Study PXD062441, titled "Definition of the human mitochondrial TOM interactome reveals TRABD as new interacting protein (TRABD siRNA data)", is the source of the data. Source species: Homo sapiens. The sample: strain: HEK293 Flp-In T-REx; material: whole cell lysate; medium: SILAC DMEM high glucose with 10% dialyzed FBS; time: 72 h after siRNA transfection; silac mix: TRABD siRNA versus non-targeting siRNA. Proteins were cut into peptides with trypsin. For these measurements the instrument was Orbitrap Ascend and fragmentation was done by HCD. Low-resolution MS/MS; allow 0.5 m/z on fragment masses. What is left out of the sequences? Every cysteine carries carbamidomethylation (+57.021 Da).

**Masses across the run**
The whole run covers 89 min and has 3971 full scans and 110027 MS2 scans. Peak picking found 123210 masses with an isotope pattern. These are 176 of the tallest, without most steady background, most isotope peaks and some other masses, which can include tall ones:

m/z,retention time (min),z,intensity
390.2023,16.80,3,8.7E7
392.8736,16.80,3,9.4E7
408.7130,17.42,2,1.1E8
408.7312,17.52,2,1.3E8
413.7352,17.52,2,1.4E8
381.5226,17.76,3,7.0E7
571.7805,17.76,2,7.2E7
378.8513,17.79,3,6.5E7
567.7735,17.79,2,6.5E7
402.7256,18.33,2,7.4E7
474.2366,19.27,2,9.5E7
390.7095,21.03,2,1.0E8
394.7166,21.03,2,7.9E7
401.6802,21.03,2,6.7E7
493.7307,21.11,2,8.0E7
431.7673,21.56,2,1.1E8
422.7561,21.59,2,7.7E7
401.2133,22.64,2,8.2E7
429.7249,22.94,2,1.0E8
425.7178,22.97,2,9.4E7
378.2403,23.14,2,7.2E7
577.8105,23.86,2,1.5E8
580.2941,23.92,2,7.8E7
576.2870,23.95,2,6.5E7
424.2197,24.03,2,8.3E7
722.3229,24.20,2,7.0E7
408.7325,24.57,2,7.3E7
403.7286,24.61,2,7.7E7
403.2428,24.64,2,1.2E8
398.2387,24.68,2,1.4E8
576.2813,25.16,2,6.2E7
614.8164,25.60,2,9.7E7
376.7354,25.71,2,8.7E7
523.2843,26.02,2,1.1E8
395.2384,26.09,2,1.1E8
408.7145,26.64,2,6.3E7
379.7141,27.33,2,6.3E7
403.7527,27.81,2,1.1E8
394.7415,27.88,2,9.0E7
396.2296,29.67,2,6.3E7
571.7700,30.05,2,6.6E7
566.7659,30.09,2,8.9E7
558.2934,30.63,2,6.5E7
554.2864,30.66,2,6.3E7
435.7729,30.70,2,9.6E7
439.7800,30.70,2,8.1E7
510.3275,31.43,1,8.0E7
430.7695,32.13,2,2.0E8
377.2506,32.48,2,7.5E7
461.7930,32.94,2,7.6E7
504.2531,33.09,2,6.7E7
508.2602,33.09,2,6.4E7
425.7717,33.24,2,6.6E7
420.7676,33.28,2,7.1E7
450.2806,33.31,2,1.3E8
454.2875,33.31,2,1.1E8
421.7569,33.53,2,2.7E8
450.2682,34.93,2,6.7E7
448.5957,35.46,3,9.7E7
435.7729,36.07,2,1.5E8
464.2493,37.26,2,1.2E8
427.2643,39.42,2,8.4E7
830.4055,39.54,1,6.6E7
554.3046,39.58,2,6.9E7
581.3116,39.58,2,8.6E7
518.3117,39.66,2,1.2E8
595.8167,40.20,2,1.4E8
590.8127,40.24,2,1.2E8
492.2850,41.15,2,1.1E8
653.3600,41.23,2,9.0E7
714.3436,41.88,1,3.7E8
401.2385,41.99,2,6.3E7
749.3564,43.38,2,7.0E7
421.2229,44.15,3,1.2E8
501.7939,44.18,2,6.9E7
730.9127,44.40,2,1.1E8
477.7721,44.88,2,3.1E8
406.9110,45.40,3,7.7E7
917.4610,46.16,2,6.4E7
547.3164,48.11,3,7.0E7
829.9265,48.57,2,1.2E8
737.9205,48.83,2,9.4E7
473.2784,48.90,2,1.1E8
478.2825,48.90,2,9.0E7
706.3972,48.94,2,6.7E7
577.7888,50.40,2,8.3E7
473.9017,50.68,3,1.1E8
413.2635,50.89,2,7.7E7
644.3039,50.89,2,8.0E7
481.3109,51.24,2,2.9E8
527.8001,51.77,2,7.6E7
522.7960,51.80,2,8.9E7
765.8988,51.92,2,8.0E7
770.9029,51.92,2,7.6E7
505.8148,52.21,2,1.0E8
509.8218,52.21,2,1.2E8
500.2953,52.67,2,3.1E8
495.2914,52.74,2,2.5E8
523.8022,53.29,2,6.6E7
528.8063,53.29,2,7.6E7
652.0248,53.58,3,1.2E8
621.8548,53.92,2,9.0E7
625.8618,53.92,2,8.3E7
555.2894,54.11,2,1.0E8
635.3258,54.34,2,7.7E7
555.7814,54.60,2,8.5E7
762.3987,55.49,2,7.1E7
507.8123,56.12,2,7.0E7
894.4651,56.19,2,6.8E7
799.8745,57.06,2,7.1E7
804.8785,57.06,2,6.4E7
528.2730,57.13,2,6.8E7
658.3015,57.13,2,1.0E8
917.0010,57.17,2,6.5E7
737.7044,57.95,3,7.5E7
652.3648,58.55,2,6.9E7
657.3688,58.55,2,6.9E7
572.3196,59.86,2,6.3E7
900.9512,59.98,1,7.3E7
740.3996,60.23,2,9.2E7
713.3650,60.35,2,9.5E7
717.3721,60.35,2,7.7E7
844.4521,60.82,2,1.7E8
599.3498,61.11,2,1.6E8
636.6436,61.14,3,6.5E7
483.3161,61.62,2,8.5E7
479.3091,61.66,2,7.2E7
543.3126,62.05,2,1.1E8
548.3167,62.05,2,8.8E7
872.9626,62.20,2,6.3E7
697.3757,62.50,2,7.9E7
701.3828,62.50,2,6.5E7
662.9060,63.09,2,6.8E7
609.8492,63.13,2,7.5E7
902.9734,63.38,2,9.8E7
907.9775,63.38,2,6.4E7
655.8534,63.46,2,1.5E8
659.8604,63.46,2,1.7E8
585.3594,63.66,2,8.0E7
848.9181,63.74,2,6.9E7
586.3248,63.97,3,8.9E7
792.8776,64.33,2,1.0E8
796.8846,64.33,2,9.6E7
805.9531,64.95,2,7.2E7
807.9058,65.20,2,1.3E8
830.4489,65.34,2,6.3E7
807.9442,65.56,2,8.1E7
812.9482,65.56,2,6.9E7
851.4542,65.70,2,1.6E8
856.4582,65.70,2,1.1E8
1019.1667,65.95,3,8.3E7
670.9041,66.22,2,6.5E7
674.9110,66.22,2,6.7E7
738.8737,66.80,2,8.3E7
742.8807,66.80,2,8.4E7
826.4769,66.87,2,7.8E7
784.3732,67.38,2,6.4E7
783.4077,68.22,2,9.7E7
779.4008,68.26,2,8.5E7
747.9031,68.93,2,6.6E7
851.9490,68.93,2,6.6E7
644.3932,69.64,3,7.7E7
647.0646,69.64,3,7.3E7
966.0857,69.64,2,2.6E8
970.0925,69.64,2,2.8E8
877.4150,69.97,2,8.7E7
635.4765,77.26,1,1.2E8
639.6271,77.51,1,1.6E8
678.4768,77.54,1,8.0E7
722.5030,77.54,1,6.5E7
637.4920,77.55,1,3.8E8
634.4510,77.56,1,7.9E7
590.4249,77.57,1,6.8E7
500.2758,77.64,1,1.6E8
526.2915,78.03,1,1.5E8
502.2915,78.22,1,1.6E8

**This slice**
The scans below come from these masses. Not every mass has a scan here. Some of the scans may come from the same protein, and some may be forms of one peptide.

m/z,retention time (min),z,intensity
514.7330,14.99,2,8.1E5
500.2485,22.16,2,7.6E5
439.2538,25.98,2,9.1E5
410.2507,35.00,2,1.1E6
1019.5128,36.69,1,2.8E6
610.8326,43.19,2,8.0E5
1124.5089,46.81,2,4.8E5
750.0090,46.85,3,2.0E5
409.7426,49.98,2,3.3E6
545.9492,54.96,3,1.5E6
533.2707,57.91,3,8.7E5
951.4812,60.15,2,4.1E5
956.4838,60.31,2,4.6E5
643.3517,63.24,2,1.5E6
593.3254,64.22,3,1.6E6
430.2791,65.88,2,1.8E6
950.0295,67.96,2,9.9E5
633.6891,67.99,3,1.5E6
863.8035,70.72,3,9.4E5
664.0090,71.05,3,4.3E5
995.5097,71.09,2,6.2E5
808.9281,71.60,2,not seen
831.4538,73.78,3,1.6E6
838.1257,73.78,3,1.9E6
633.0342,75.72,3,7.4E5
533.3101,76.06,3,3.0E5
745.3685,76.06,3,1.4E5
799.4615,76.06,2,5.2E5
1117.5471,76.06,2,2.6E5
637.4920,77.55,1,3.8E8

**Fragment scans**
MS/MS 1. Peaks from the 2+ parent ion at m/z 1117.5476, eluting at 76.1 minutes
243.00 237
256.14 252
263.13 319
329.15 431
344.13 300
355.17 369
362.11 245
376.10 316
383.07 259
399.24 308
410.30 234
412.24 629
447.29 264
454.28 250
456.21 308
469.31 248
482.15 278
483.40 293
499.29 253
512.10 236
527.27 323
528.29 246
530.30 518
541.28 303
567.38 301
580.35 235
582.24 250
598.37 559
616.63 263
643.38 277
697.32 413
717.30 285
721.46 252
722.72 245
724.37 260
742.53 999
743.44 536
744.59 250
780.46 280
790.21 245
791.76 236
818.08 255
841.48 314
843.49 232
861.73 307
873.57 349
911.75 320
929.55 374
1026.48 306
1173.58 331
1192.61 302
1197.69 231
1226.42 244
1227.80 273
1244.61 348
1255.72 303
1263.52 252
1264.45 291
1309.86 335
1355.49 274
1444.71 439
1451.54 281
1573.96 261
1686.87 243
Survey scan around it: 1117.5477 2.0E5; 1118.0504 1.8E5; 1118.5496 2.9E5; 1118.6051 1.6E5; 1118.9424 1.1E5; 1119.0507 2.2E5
Top hit: DFIATLEAEAFDDVVGETVGK(+8), 0.99
Source protein: Microtubule-associated protein 4 (MAP4, P27816)
Peak identities:
  412.24 y4
  598.37 y6
  530.30 b5-H2O
  1444.71 y14
  697.32 y7
  1244.61 y12
  1173.58 y11
  263.13 b2
  376.10 b3
  1026.48 y10
  541.28 y5
  643.38 b6-H2O
  447.29 b4
  722.72 y14²⁺
  1686.87 y16
  580.35 y6-H2O
  843.49 b8-H2O

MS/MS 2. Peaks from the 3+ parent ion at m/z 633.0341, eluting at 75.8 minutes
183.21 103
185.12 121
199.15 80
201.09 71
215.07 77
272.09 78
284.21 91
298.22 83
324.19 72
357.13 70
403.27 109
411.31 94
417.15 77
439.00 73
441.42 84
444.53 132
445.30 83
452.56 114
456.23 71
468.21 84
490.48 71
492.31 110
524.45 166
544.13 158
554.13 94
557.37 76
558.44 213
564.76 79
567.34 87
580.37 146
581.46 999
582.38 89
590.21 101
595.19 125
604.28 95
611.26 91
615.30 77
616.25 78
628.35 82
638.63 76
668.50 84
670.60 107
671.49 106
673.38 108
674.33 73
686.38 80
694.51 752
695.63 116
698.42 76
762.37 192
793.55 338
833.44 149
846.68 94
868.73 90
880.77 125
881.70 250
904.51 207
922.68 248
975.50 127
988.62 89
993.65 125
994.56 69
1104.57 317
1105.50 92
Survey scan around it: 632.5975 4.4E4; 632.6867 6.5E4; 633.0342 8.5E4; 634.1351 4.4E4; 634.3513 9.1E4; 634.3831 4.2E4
Top hit: YK(+8)EVYAAAAEVLGLILR(+10), 0.99
Source protein: DNA-dependent protein kinase catalytic subunit (PRKDC, P78527)
Peak identities:
  581.46 y5
  694.51 y6
  793.55 y7
  1104.57 b10
  922.68 y8
  904.51 b8
  762.37 b6
  524.45 y4
  833.44 b7
  975.50 b9
  993.65 y9
  185.12 y1
  695.63 y6 isotope
  673.38 b5-H2O
  411.31 y3
  1105.50 b10 isotope
  582.38 y5 isotope
  298.22 y2
  215.07 b3²⁺
  417.15 b7²⁺
  994.56 y9 isotope

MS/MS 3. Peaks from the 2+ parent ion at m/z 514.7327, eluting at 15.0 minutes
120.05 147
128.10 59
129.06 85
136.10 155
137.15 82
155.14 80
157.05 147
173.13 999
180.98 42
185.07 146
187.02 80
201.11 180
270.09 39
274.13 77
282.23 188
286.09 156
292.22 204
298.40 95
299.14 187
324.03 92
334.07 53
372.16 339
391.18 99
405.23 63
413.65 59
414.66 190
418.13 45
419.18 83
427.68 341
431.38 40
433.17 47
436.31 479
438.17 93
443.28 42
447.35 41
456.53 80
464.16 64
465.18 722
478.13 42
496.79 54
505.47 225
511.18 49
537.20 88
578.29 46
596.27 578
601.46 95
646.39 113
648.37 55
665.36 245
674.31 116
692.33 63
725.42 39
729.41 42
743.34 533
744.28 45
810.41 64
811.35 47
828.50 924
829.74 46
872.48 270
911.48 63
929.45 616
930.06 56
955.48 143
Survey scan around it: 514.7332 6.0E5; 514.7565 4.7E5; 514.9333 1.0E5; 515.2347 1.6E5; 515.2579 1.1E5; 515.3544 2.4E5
Top hit: VGEFCHNR(+10), 0.99
Source protein: Ubiquitin-like modifier-activating enzyme 1 (UBA1, P22314)
Peak identities:
  465.18 y7²⁺
  929.45 y7
  596.27 y4
  743.34 y5
  436.31 y3
  372.16 y5²⁺
  872.48 y6
  282.23 y2-NH3
  299.14 y2
  286.09 b3
  120.05 F immonium
  157.05 b2
  185.07 y1
  129.06 a2
  419.18 y3-NH3
  405.23 a4
  911.48 y7-H2O
  433.17 b4
  578.29 y4-H2O
  418.13 y3-H2O
  744.28 y5 isotope
  725.42 y5-H2O

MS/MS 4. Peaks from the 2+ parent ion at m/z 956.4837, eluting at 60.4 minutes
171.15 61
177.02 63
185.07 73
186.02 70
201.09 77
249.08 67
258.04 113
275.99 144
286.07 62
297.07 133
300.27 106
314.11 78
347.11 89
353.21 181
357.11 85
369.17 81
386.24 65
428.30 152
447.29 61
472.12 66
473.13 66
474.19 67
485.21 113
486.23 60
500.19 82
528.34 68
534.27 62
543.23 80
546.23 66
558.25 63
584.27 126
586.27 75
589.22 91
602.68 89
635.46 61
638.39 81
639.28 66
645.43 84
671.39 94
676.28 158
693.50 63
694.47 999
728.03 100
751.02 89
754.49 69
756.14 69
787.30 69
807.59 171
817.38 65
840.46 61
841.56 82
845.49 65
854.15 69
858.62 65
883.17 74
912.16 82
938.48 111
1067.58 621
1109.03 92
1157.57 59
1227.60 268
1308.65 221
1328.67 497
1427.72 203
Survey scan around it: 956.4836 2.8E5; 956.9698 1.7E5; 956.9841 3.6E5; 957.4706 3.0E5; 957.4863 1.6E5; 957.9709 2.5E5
Top hit: VAEGQVTCPYLPPFPAR(+10), 0.99
Source protein: Large ribosomal subunit protein mL38 (MRPL38, Q96DV4)
Peak identities:
  694.47 y6
  1067.58 y9
  1328.67 y11
  1227.60 y10
  1427.72 y12
  353.21 y3
  807.59 y7
  676.28 y6-H2O
  584.27 b6
  485.21 b5
  300.27 b3
  357.11 b4
  500.19 y4
  185.07 y1
  845.49 b8
  817.38 a8
  534.27 y9²⁺
  171.15 b2

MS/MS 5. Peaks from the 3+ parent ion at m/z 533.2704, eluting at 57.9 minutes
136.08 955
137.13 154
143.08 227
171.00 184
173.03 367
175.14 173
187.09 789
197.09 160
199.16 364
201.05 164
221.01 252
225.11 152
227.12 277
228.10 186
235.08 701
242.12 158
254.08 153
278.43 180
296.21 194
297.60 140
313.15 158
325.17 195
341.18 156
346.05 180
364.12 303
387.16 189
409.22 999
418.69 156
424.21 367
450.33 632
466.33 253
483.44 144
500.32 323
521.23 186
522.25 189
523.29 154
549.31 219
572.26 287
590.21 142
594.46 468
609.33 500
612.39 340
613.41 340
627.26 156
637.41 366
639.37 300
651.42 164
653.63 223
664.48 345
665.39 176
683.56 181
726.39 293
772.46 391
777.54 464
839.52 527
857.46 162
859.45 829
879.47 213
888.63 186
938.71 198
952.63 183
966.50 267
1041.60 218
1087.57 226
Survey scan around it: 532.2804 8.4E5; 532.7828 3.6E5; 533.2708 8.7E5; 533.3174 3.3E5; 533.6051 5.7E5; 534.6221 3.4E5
Top hit: YVFTDISYSIPHR, 0.99
Source protein: Small ribosomal subunit protein mS22 (MRPS22, P82650)
Peak identities:
  409.22 y3
  136.08 Y immonium
  859.45 y7
  235.08 a2
  609.33 y5
  772.46 y6
  1087.57 y9
  325.17 y8³⁺
  387.16 y6²⁺
  522.25 y4
  175.14 y1

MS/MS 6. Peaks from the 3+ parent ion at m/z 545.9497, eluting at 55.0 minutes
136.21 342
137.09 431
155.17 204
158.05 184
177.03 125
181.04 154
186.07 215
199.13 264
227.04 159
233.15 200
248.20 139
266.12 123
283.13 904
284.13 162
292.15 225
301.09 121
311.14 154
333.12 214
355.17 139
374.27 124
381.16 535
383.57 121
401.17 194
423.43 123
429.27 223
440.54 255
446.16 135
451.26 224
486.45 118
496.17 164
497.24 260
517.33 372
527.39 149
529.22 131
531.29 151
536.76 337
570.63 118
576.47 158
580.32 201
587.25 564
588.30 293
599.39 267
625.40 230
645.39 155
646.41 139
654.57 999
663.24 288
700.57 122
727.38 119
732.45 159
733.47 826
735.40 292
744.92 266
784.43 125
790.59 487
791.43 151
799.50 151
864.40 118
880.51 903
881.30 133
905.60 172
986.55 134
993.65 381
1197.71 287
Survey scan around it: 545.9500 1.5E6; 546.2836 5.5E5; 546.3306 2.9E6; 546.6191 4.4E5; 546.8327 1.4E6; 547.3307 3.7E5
Top hit: FYQGFLFSEK(+8)PEK(+8), 0.99
Source protein: DNA-dependent protein kinase catalytic subunit (PRKDC, P78527)
Peak identities:
  654.57 y11-H2O²⁺
  283.13 a2
  880.51 y7
  733.47 y6
  381.16 y3
  137.09 y1-H2O
  993.65 y8
  517.33 y4
  136.21 Y immonium
  1197.71 y10
  599.39 y10²⁺
  744.92 y12²⁺
  497.24 y8²⁺ or y12³⁺
  625.40 b5-H2O
  155.17 y1
  496.17 b4
  732.45 b12-H2O²⁺
  311.14 b2
  646.41 y5

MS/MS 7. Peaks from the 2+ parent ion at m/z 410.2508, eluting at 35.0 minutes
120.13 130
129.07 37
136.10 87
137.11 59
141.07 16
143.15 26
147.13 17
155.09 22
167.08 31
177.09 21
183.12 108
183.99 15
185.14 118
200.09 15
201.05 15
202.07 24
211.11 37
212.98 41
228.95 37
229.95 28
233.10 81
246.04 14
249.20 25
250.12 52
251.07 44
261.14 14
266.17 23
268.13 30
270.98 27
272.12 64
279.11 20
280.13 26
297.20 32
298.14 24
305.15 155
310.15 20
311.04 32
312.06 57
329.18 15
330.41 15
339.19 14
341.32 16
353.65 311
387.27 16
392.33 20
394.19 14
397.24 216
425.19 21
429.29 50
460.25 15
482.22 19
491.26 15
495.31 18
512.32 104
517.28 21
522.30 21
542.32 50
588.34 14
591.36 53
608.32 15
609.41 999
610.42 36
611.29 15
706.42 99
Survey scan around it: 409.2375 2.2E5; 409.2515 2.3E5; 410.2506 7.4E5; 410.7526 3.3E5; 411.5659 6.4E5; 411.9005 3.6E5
Top hit: LPPDVLR(+10), 0.99
Source protein: DNA-dependent protein kinase catalytic subunit (PRKDC, P78527)
Peak identities:
  609.41 y5
  353.65 y6²⁺
  397.24 y3
  305.15 y5²⁺
  185.14 y1
  183.12 a2
  512.32 y4
  706.42 y6
  591.36 y5-H2O
  211.11 b2
  610.42 y5 isotope
  167.08 y1-H2O
  522.30 b5

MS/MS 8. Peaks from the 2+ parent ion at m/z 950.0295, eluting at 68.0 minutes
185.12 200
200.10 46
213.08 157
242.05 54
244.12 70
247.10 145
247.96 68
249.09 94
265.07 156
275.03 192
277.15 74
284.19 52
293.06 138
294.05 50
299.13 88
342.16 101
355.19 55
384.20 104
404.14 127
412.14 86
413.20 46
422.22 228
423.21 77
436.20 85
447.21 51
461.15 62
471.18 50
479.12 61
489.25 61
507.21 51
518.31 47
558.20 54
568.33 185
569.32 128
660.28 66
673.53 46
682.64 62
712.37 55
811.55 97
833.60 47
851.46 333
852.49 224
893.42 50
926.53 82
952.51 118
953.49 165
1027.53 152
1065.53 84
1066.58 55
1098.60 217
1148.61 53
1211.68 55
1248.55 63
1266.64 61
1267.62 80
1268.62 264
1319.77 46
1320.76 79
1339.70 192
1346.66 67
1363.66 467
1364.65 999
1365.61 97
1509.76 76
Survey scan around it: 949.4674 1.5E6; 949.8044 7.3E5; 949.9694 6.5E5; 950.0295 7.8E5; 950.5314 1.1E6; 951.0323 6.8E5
Top hit: LYIGLAGLATDVQTVAQR(+10), 0.99
Source protein: Proteasome subunit beta type-3 (PSMB3, P49720)
Peak identities:
  1268.62 y12
  1098.60 y10
  185.12 y1
  1339.70 y13
  1027.53 y9
  384.20 y3
  811.55 y7
  249.09 a2
  926.53 y8
  1509.76 y15
  277.15 b2
  1211.68 y11
  712.37 y6
  447.21 b4
  893.42 y17²⁺

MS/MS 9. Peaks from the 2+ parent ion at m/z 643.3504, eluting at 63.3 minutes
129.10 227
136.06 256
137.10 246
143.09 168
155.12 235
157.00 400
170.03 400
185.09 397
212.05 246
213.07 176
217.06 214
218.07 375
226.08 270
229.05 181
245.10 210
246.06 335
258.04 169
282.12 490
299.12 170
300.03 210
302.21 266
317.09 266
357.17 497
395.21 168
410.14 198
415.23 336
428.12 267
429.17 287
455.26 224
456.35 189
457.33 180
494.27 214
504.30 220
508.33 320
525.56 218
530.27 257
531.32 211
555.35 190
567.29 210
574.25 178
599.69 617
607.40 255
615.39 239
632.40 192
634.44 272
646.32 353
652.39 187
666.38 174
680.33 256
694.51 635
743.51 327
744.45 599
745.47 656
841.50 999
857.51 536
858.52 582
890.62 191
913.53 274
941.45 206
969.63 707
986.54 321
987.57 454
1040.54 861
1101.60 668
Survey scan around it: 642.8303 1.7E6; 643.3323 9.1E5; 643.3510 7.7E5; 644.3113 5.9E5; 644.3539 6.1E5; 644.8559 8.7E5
Top hit: NMAQFSVLLPR(+10), 0.99
Source protein: S-methyl-5'-thioadenosine phosphorylase (MTAP, Q13126)
Peak identities:
  841.50 y7
  1040.54 y9
  969.63 y8
  1101.60 b10
  694.51 y6
  282.12 y2
  185.09 y1
  218.07 a2
  246.06 b2
  508.33 y4
  634.44 p-H2O²⁺
  428.12 b4-NH3
  317.09 b3
  607.40 y5
  300.03 b3-NH3
  229.05 b2-NH3
  574.25 b5-H2O
  299.12 b3-H2O
  395.21 y3

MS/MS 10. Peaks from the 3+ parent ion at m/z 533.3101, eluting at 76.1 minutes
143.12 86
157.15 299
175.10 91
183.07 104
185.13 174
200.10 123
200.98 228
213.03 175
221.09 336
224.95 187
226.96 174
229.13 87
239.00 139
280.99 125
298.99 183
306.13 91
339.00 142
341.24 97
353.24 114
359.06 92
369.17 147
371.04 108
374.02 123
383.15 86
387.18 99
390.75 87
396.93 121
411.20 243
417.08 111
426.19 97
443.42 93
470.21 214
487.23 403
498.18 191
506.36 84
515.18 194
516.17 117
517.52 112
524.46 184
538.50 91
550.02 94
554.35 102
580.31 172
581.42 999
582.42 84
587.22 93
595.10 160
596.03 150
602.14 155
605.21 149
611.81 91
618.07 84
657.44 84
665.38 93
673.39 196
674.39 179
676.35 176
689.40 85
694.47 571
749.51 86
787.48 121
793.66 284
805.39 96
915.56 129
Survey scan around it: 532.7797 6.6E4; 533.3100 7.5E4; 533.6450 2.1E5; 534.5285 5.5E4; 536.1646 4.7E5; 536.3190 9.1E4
Relative to scan 2, this peptide measures about 299.17 Da lighter. Shared peaks include that scan's y1, y3, y4, y5 and y6. Moved by the same mass: that scan's b8 to 605.21 (b6 here), b9 to 676.35 (b7 here), b10 to 805.39 (b8 here).
Top hit: EVYAAAAEVLGLILR(+10), 0.99
Source protein: DNA-dependent protein kinase catalytic subunit (PRKDC, P78527)
Peak identities:
  581.42 y5
  694.47 y6
  411.20 y3
  524.46 y4
  676.35 b7
  185.13 y1
  605.21 b6
  805.39 b8
  229.13 b2
  582.42 y5 isotope

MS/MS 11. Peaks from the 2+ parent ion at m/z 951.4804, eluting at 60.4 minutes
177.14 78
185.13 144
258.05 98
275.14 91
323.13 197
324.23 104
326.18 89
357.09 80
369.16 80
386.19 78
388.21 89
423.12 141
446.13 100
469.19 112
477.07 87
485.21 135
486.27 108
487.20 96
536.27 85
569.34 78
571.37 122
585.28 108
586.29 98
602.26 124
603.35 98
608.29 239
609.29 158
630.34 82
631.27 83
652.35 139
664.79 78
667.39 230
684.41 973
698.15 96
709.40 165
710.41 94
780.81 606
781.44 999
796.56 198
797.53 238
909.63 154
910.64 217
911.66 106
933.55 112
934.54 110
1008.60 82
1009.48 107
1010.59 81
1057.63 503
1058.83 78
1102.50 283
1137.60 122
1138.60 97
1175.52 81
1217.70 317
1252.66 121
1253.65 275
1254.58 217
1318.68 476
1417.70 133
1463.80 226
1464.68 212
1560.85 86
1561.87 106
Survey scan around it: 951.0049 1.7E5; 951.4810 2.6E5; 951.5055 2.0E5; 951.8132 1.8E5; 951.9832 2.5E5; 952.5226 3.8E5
Compared with scan 4, the neutral mass is about 10.01 Da lighter. Shared peaks include scan 4's b4 and b5. Moved by the same mass: that scan's y6 to 684.41, y7 to 797.53, y9 to 1057.63, y10 to 1217.70, y11 to 1318.68.
Top hit: VAEGQVTCPYLPPFPAR, 0.90
Source protein: Large ribosomal subunit protein mL38 (MRPL38, Q96DV4)
Peak identities:
  684.41 y6
  1057.63 y9
  1318.68 y11
  1217.70 y10
  797.53 y7
  667.39 b7-H2O or y6-NH3
  709.40 y12²⁺
  485.21 b5
  1417.70 y12
  326.18 y3-NH3
  357.09 b4
  1058.83 y9 isotope
  569.34 y5-H2O

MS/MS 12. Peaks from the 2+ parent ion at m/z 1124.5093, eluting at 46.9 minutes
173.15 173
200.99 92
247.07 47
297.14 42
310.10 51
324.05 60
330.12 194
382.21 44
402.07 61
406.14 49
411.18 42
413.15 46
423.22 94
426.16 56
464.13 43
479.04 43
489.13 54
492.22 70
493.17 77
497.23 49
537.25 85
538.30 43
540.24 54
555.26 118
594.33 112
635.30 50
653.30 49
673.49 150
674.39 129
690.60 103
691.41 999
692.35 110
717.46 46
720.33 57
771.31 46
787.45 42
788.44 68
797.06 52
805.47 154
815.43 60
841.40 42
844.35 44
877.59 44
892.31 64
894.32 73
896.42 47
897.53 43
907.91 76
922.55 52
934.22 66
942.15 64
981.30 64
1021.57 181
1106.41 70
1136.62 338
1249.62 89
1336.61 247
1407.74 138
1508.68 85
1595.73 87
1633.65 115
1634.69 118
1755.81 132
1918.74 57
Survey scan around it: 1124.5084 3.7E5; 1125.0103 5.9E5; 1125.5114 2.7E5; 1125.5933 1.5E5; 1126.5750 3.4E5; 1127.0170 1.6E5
Top hit: SLEYCSTASIDSENPPDLNK(+8), 0.99
Source protein: DNA-dependent protein kinase catalytic subunit (PRKDC, P78527)
Peak identities:
  691.41 y6
  1136.62 y10
  1336.61 y12
  330.12 b3
  1021.57 y9
  173.15 a2
  805.47 y7
  673.49 y6-H2O
  1407.74 y13
  1755.81 y16
  594.33 y5
  692.35 y6 isotope
  200.99 b2
  1249.62 y11
  1595.73 y15
  1508.68 y14
  493.17 b4
  894.32 b8-H2O
  788.44 y7-NH3
  981.30 b9-H2O
  1918.74 y17
  635.30 b5-H2O
  653.30 b5
  497.23 y4
  382.21 y3
  841.40 b7
  787.45 y7-H2O

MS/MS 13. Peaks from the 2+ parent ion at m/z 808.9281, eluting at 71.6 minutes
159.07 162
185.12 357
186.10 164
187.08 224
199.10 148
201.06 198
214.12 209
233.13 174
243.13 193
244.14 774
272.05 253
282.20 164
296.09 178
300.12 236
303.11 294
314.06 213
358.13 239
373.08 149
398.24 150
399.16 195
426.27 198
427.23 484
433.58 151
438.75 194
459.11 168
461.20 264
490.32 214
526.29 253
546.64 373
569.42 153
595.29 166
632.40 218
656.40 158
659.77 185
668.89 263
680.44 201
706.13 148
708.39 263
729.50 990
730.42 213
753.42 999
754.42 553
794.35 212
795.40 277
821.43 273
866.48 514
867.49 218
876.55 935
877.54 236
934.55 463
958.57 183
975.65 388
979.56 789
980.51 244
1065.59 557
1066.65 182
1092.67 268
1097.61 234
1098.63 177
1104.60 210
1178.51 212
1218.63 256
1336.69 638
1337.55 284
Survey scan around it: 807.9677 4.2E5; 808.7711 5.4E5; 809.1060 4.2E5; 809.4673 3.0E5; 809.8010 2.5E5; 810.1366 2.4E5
Top hit: DALVNAVIDSLSAYR(+10), 0.85 or other, 0.15
Source protein: Protein transport protein Sec24A (SEC24A, O95486)
Peak identities:
  934.55 y8
  185.12 y1
  821.43 y7
  1218.63 y11
  272.05 a3
  300.12 b3
  187.08 b2
  1104.60 y10
  399.16 b4
  282.20 b3-H2O
  159.07 a2

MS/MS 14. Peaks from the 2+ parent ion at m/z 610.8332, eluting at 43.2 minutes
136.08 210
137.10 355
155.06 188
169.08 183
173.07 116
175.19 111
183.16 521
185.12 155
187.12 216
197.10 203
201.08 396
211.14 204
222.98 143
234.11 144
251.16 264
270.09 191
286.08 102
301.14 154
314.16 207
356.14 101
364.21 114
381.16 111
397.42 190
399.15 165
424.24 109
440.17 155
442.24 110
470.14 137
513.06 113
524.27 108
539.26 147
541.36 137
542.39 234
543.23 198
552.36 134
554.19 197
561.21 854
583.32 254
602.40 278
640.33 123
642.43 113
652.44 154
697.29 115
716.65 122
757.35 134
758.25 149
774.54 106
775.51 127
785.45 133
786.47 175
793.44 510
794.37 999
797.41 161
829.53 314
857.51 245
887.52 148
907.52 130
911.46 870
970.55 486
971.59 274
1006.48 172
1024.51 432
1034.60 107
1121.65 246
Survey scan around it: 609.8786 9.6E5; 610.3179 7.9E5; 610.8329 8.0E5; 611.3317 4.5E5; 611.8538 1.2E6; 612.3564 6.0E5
Top hit: VPINDVLAEDK(+8), 0.99
Source protein: Small ribosomal subunit protein mS22 (MRPS22, P82650)
Peak identities:
  911.46 y8
  561.21 y10²⁺
  1024.51 y9
  137.10 y1-H2O
  583.32 y5
  1121.65 y10
  197.10 b2
  270.09 y2
  155.06 y1
  169.08 a2
  1006.48 y9-H2O
  399.15 y3
  797.41 y7
  539.26 b5
  470.14 y4
  381.16 y3-H2O
  424.24 b4

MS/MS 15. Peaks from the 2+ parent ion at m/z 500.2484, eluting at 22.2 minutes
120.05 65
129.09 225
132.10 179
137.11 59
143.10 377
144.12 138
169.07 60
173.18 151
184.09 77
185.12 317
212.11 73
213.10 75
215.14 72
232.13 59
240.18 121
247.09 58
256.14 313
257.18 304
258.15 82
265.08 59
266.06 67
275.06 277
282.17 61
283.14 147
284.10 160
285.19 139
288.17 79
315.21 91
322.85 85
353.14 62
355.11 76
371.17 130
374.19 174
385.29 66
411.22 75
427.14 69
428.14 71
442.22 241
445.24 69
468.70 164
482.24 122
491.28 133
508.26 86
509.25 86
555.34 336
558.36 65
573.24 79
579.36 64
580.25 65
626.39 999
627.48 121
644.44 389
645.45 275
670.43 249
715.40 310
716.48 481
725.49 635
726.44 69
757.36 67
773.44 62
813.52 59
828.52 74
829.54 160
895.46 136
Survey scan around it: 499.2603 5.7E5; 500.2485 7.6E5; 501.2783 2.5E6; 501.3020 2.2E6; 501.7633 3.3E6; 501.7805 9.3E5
Top hit: NCVAIAADR(+10), 0.99
Source protein: Proteasome subunit beta type-3 (PSMB3, P49720)
Peak identities:
  626.39 y6
  725.49 y7
  555.34 y5
  185.12 y1
  275.06 b2
  442.22 y4
  374.19 b3
  283.14 y2-NH3
  491.28 p-H2O²⁺
  371.17 y3
  627.48 y6 isotope
  428.14 b4-NH3
  445.24 b4
  726.44 y7 isotope
  427.14 b4-H2O
  558.36 b5
  353.14 y3-H2O
  282.17 y2-H2O
  247.09 a2

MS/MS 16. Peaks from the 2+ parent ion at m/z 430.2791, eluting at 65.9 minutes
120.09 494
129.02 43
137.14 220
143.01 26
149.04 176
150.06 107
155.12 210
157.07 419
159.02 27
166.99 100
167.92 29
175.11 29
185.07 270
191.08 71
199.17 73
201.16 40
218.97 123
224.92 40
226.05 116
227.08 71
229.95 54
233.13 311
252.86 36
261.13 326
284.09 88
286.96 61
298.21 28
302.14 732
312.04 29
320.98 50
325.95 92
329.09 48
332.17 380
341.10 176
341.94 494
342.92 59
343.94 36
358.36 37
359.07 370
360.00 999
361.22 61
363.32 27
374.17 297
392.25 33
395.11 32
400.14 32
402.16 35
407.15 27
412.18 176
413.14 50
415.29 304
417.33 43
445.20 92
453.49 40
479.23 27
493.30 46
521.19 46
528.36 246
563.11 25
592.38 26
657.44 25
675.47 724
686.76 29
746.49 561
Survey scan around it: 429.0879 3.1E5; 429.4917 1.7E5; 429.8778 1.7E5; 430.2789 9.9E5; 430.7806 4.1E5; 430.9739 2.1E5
Top hit: LAFLLFK(+8), 0.99
Source protein: Large ribosomal subunit protein mL38 (MRPL38, Q96DV4)
Peak identities:
  302.14 y2
  675.47 y5
  746.49 y6
  120.09 F immonium
  157.07 a2
  332.17 b3
  415.29 y3
  185.07 b2
  528.36 y4
  137.14 y1-H2O
  155.12 y1
  166.99 b2-H2O
  445.20 b4
  284.09 y2-H2O
  657.44 y5-H2O

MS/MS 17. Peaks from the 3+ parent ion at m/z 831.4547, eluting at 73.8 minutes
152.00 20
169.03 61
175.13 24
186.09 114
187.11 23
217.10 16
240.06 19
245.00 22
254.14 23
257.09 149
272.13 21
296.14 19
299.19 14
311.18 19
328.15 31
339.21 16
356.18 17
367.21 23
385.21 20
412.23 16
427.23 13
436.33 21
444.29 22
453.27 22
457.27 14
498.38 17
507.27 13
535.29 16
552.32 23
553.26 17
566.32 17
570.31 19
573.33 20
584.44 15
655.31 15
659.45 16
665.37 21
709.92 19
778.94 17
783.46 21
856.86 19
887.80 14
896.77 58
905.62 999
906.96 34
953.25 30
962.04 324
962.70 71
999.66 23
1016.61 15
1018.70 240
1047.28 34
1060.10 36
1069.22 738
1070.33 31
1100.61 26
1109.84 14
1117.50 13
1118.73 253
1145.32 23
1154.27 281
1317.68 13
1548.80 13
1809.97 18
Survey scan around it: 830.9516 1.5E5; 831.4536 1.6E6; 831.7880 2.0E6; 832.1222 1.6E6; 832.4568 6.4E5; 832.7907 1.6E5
Top hit: GQAVTLLPFFTSLTGGSLEELRR, 0.99
Source protein: DNA-dependent protein kinase catalytic subunit (PRKDC, P78527)
Peak identities:
  905.62 y16²⁺
  1069.22 y19²⁺
  962.04 y17²⁺
  1154.27 y21²⁺
  1118.73 y20²⁺
  1018.70 y18²⁺
  257.09 b3
  186.09 b2
  169.03 b2-NH3
  1060.10 y19-H2O²⁺
  328.15 a4
  953.25 y17-H2O²⁺
  1100.61 y10-NH3
  175.13 y1
  999.66 y9-NH3
  1145.32 y21-H2O²⁺
  552.32 b6-H2O
  444.29 y3
  665.37 b7-H2O
  783.46 y14²⁺
  573.33 y4
  1809.97 y16
  1317.68 y12

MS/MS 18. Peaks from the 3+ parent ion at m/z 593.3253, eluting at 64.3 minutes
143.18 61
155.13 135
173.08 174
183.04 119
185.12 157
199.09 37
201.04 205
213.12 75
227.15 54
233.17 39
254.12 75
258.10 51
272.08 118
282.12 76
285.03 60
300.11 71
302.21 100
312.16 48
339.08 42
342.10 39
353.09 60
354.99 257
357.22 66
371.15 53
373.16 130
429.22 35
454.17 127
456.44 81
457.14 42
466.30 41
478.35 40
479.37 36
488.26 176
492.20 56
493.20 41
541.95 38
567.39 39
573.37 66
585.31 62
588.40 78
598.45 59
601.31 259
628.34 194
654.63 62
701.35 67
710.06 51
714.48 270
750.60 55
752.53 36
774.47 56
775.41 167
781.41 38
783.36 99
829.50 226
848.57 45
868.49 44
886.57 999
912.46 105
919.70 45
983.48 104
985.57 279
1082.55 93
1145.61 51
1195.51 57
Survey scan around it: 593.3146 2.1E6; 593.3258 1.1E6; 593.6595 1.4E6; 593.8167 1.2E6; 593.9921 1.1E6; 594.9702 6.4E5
Top hit: VLEQLIVAHFPMQSR(+10), 0.99
Source protein: DNA-dependent protein kinase catalytic subunit (PRKDC, P78527)
Peak identities:
  985.57 b9-H2O
  628.34 y5
  775.41 y6
  185.12 y1
  272.08 y2
  912.46 y7
  983.48 y8
  783.36 y13²⁺
  1082.55 y9
  254.12 y2-H2O
  213.12 b2
  598.45 y10²⁺
  1195.51 y10
  492.20 y8²⁺
  848.57 b8-H2O
  342.10 b3
  541.95 y9²⁺

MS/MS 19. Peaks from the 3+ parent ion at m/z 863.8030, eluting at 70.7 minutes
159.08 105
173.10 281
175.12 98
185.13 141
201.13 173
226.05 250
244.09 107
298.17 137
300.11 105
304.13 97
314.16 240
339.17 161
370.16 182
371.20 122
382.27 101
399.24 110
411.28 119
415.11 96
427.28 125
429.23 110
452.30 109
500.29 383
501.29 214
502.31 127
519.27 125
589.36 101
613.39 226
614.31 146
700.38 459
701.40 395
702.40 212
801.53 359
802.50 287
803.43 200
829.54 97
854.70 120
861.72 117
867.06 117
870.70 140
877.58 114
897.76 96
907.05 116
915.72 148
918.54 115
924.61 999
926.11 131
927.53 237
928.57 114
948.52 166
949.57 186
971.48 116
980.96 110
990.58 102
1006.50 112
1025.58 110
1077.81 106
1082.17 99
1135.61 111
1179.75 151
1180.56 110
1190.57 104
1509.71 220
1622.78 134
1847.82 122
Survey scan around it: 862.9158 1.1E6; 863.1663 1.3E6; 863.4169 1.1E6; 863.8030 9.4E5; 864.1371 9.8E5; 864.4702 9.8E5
Top hit: SLLLTTIPQIGSTEWSETLHNLK(+8), 0.99
Source protein: S-methyl-5'-thioadenosine phosphorylase (MTAP, Q13126)
Peak identities:
  924.61 y16²⁺
  500.29 a5
  173.10 a2
  314.16 b3
  1509.71 y13
  949.57 y8
  201.13 b2
  1622.78 y14
  519.27 y4
  427.28 b4
  1847.82 y16
  867.06 y15-H2O²⁺
  1135.61 y9
  399.24 a4
  980.96 y17²⁺
  159.08 W immonium
  382.27 y3
  1082.17 y19²⁺

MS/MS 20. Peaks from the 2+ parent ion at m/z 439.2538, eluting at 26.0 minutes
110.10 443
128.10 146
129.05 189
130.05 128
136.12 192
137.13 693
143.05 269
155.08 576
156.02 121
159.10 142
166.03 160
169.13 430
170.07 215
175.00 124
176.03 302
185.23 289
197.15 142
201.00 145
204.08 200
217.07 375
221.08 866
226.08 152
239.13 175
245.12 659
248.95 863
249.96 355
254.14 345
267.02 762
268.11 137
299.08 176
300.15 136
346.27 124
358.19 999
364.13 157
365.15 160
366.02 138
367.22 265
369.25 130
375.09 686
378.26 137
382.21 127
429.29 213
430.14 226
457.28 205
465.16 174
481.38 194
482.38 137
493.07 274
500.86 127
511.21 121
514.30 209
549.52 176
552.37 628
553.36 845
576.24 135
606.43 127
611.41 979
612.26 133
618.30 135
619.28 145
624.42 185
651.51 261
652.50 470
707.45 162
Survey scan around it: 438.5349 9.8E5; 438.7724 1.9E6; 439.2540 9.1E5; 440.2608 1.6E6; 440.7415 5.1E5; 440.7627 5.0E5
Top hit: EHPFLVK(+8), 0.99
Source protein: DNA-dependent protein kinase catalytic subunit (PRKDC, P78527)
Peak identities:
  611.41 y5
  267.02 b2
  137.13 y1-H2O
  155.08 y1
  110.10 H immonium
  254.14 y2
  367.22 y3
  430.14 p-H2O²⁺
  514.30 y4
  239.13 a2
  364.13 b3
  612.26 y5 isotope
  511.21 b4

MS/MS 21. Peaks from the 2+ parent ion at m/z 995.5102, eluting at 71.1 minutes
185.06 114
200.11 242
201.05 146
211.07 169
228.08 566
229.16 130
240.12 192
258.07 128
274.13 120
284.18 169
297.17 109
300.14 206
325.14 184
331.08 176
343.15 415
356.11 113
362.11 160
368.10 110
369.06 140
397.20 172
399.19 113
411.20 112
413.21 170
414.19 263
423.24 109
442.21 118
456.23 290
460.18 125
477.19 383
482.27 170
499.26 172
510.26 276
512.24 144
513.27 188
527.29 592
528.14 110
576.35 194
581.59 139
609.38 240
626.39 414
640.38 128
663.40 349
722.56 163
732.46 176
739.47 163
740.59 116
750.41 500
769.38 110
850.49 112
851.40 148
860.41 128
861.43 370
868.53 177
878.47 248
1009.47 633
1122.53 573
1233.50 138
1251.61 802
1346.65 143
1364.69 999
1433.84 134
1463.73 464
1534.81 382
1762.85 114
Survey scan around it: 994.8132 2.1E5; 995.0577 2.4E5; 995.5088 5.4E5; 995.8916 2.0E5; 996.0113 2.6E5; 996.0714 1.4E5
Top hit: NLDLAVLELMQSSVDNTK, 0.99
Source protein: DNA-dependent protein kinase catalytic subunit (PRKDC, P78527)
Peak identities:
  1364.69 y12
  1251.61 y11
  1009.47 y9
  527.29 b5
  1122.53 y10
  228.08 b2
  750.41 y7
  1463.73 y13
  343.15 b3
  626.39 b6
  477.19 y4
  1534.81 y14
  861.43 y8-NH3
  663.40 y6
  456.23 b4
  510.26 b5-NH3
  878.47 y8
  200.11 a2
  609.38 b6-NH3
  576.35 y5
  325.14 b3-H2O
  868.53 b8
  732.46 y13²⁺ or y7-H2O
  499.26 a5
  211.07 b2-NH3
  722.56 b7-NH3
  739.47 b7
  362.11 y3
  851.40 b8-NH3
  1346.65 y12-H2O
  1233.50 y11-H2O
  860.41 y8-H2O
  460.18 y4-NH3
  1762.85 y16
  850.49 b8-H2O
  528.14 b5 isotope

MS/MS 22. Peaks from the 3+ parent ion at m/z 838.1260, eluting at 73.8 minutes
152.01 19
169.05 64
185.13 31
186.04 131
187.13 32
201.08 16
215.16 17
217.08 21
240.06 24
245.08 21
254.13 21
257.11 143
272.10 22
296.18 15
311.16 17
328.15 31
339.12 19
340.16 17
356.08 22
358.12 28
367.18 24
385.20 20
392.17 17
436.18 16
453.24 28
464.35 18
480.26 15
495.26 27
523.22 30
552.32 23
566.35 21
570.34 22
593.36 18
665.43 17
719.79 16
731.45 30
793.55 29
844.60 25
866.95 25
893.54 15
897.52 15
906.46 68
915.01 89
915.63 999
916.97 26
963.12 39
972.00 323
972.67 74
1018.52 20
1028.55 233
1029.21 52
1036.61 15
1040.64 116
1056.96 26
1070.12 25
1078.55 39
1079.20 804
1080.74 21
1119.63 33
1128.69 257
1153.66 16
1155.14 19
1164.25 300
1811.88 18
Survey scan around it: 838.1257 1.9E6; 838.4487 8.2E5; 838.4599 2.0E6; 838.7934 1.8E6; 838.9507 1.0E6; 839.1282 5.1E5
Relative to scan 17, the neutral mass is about 20.01 Da heavier. The peaks in common include that scan's b2 and b3. Shifted by that mass, divided by the ion's charge: that scan's y3 to 464.35, y4 to 593.36, y14²⁺ to 793.55, y16²⁺ to 915.63, y17²⁺ to 972.00.
Top hit: GQAVTLLPFFTSLTGGSLEELR(+10)R(+10), 0.99
Source protein: DNA-dependent protein kinase catalytic subunit (PRKDC, P78527)
Peak identities:
  915.63 y16²⁺
  1079.20 y19²⁺
  972.00 y17²⁺
  1164.25 y21²⁺
  1128.69 y20²⁺
  1028.55 y18²⁺
  257.11 b3
  186.04 b2
  906.46 y16-H2O²⁺
  169.05 b2-NH3
  963.12 y17-H2O²⁺
  328.15 a4
  185.13 y1
  793.55 y14²⁺
  1070.12 y19-H2O²⁺
  866.95 y15²⁺
  240.06 b3-NH3
  552.32 b6-H2O
  570.34 b6
  356.08 b4
  1018.52 y9-H2O
  593.36 y4
  464.35 y3

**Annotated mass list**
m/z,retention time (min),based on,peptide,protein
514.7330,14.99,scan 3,VGEFCHNR(+10),UBA1
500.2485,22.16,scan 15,NCVAIAADR(+10),PSMB3
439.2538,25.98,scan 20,EHPFLVK(+8),PRKDC
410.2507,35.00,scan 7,LPPDVLR(+10),PRKDC
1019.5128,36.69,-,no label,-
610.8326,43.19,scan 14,VPINDVLAEDK(+8),MRPS22
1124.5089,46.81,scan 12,SLEYCSTASIDSENPPDLNK(+8),PRKDC
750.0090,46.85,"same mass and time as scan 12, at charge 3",SLEYCSTASIDSENPPDLNK(+8),PRKDC
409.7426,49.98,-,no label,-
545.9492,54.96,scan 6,FYQGFLFSEK(+8)PEK(+8),PRKDC
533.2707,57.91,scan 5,YVFTDISYSIPHR,MRPS22
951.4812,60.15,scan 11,VAEGQVTCPYLPPFPAR,MRPL38
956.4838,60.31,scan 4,VAEGQVTCPYLPPFPAR(+10),MRPL38
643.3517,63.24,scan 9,NMAQFSVLLPR(+10),MTAP
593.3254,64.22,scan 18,VLEQLIVAHFPMQSR(+10),PRKDC
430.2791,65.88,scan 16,LAFLLFK(+8),MRPL38
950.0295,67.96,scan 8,LYIGLAGLATDVQTVAQR(+10),PSMB3
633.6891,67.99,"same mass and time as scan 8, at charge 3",LYIGLAGLATDVQTVAQR(+10),PSMB3
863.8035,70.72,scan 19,SLLLTTIPQIGSTEWSETLHNLK(+8),MTAP
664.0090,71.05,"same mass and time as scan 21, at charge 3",NLDLAVLELMQSSVDNTK,PRKDC
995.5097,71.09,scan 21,NLDLAVLELMQSSVDNTK,PRKDC
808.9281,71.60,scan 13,DALVNAVIDSLSAYR(+10),SEC24A
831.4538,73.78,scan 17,GQAVTLLPFFTSLTGGSLEELRR,PRKDC
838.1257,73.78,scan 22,GQAVTLLPFFTSLTGGSLEELR(+10)R(+10),PRKDC
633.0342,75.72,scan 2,YK(+8)EVYAAAAEVLGLILR(+10),PRKDC
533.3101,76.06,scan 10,EVYAAAAEVLGLILR(+10),PRKDC
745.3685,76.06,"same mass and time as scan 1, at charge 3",DFIATLEAEAFDDVVGETVGK(+8),MAP4
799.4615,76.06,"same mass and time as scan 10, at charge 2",EVYAAAAEVLGLILR(+10),PRKDC
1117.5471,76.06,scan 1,DFIATLEAEAFDDVVGETVGK(+8),MAP4
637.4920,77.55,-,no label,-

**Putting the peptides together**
- Scans 2, 6, 7, 10, 12, 17, 18, 20, 21 and 22: 9 peptides of DNA-dependent protein kinase catalytic subunit (PRKDC, P78527). These scans cover residues 1574-1591, 1690-1727, 1961-1973, 2312-2328, 2916-2922, 3010-3029 and 3747-3753 of its 4128 residues.
- Scans 4, 11 and 16: 2 peptides of Large ribosomal subunit protein mL38 (MRPL38, Q96DV4). These scans cover residues 245-261 and 268-274 of its 380 residues.
- Scans 5 and 14: 2 peptides of Small ribosomal subunit protein mS22 (MRPS22, P82650). These scans cover residues 136-146 and 156-168 of its 360 residues.
- Scans 8 and 15: 2 peptides of Proteasome subunit beta type-3 (PSMB3, P49720). These scans cover residues 18-26 and 49-66 of its 205 residues.
- Scans 9 and 19: 2 peptides of S-methyl-5'-thioadenosine phosphorylase (MTAP, Q13126). These scans cover residues 249-282 of its 283 residues.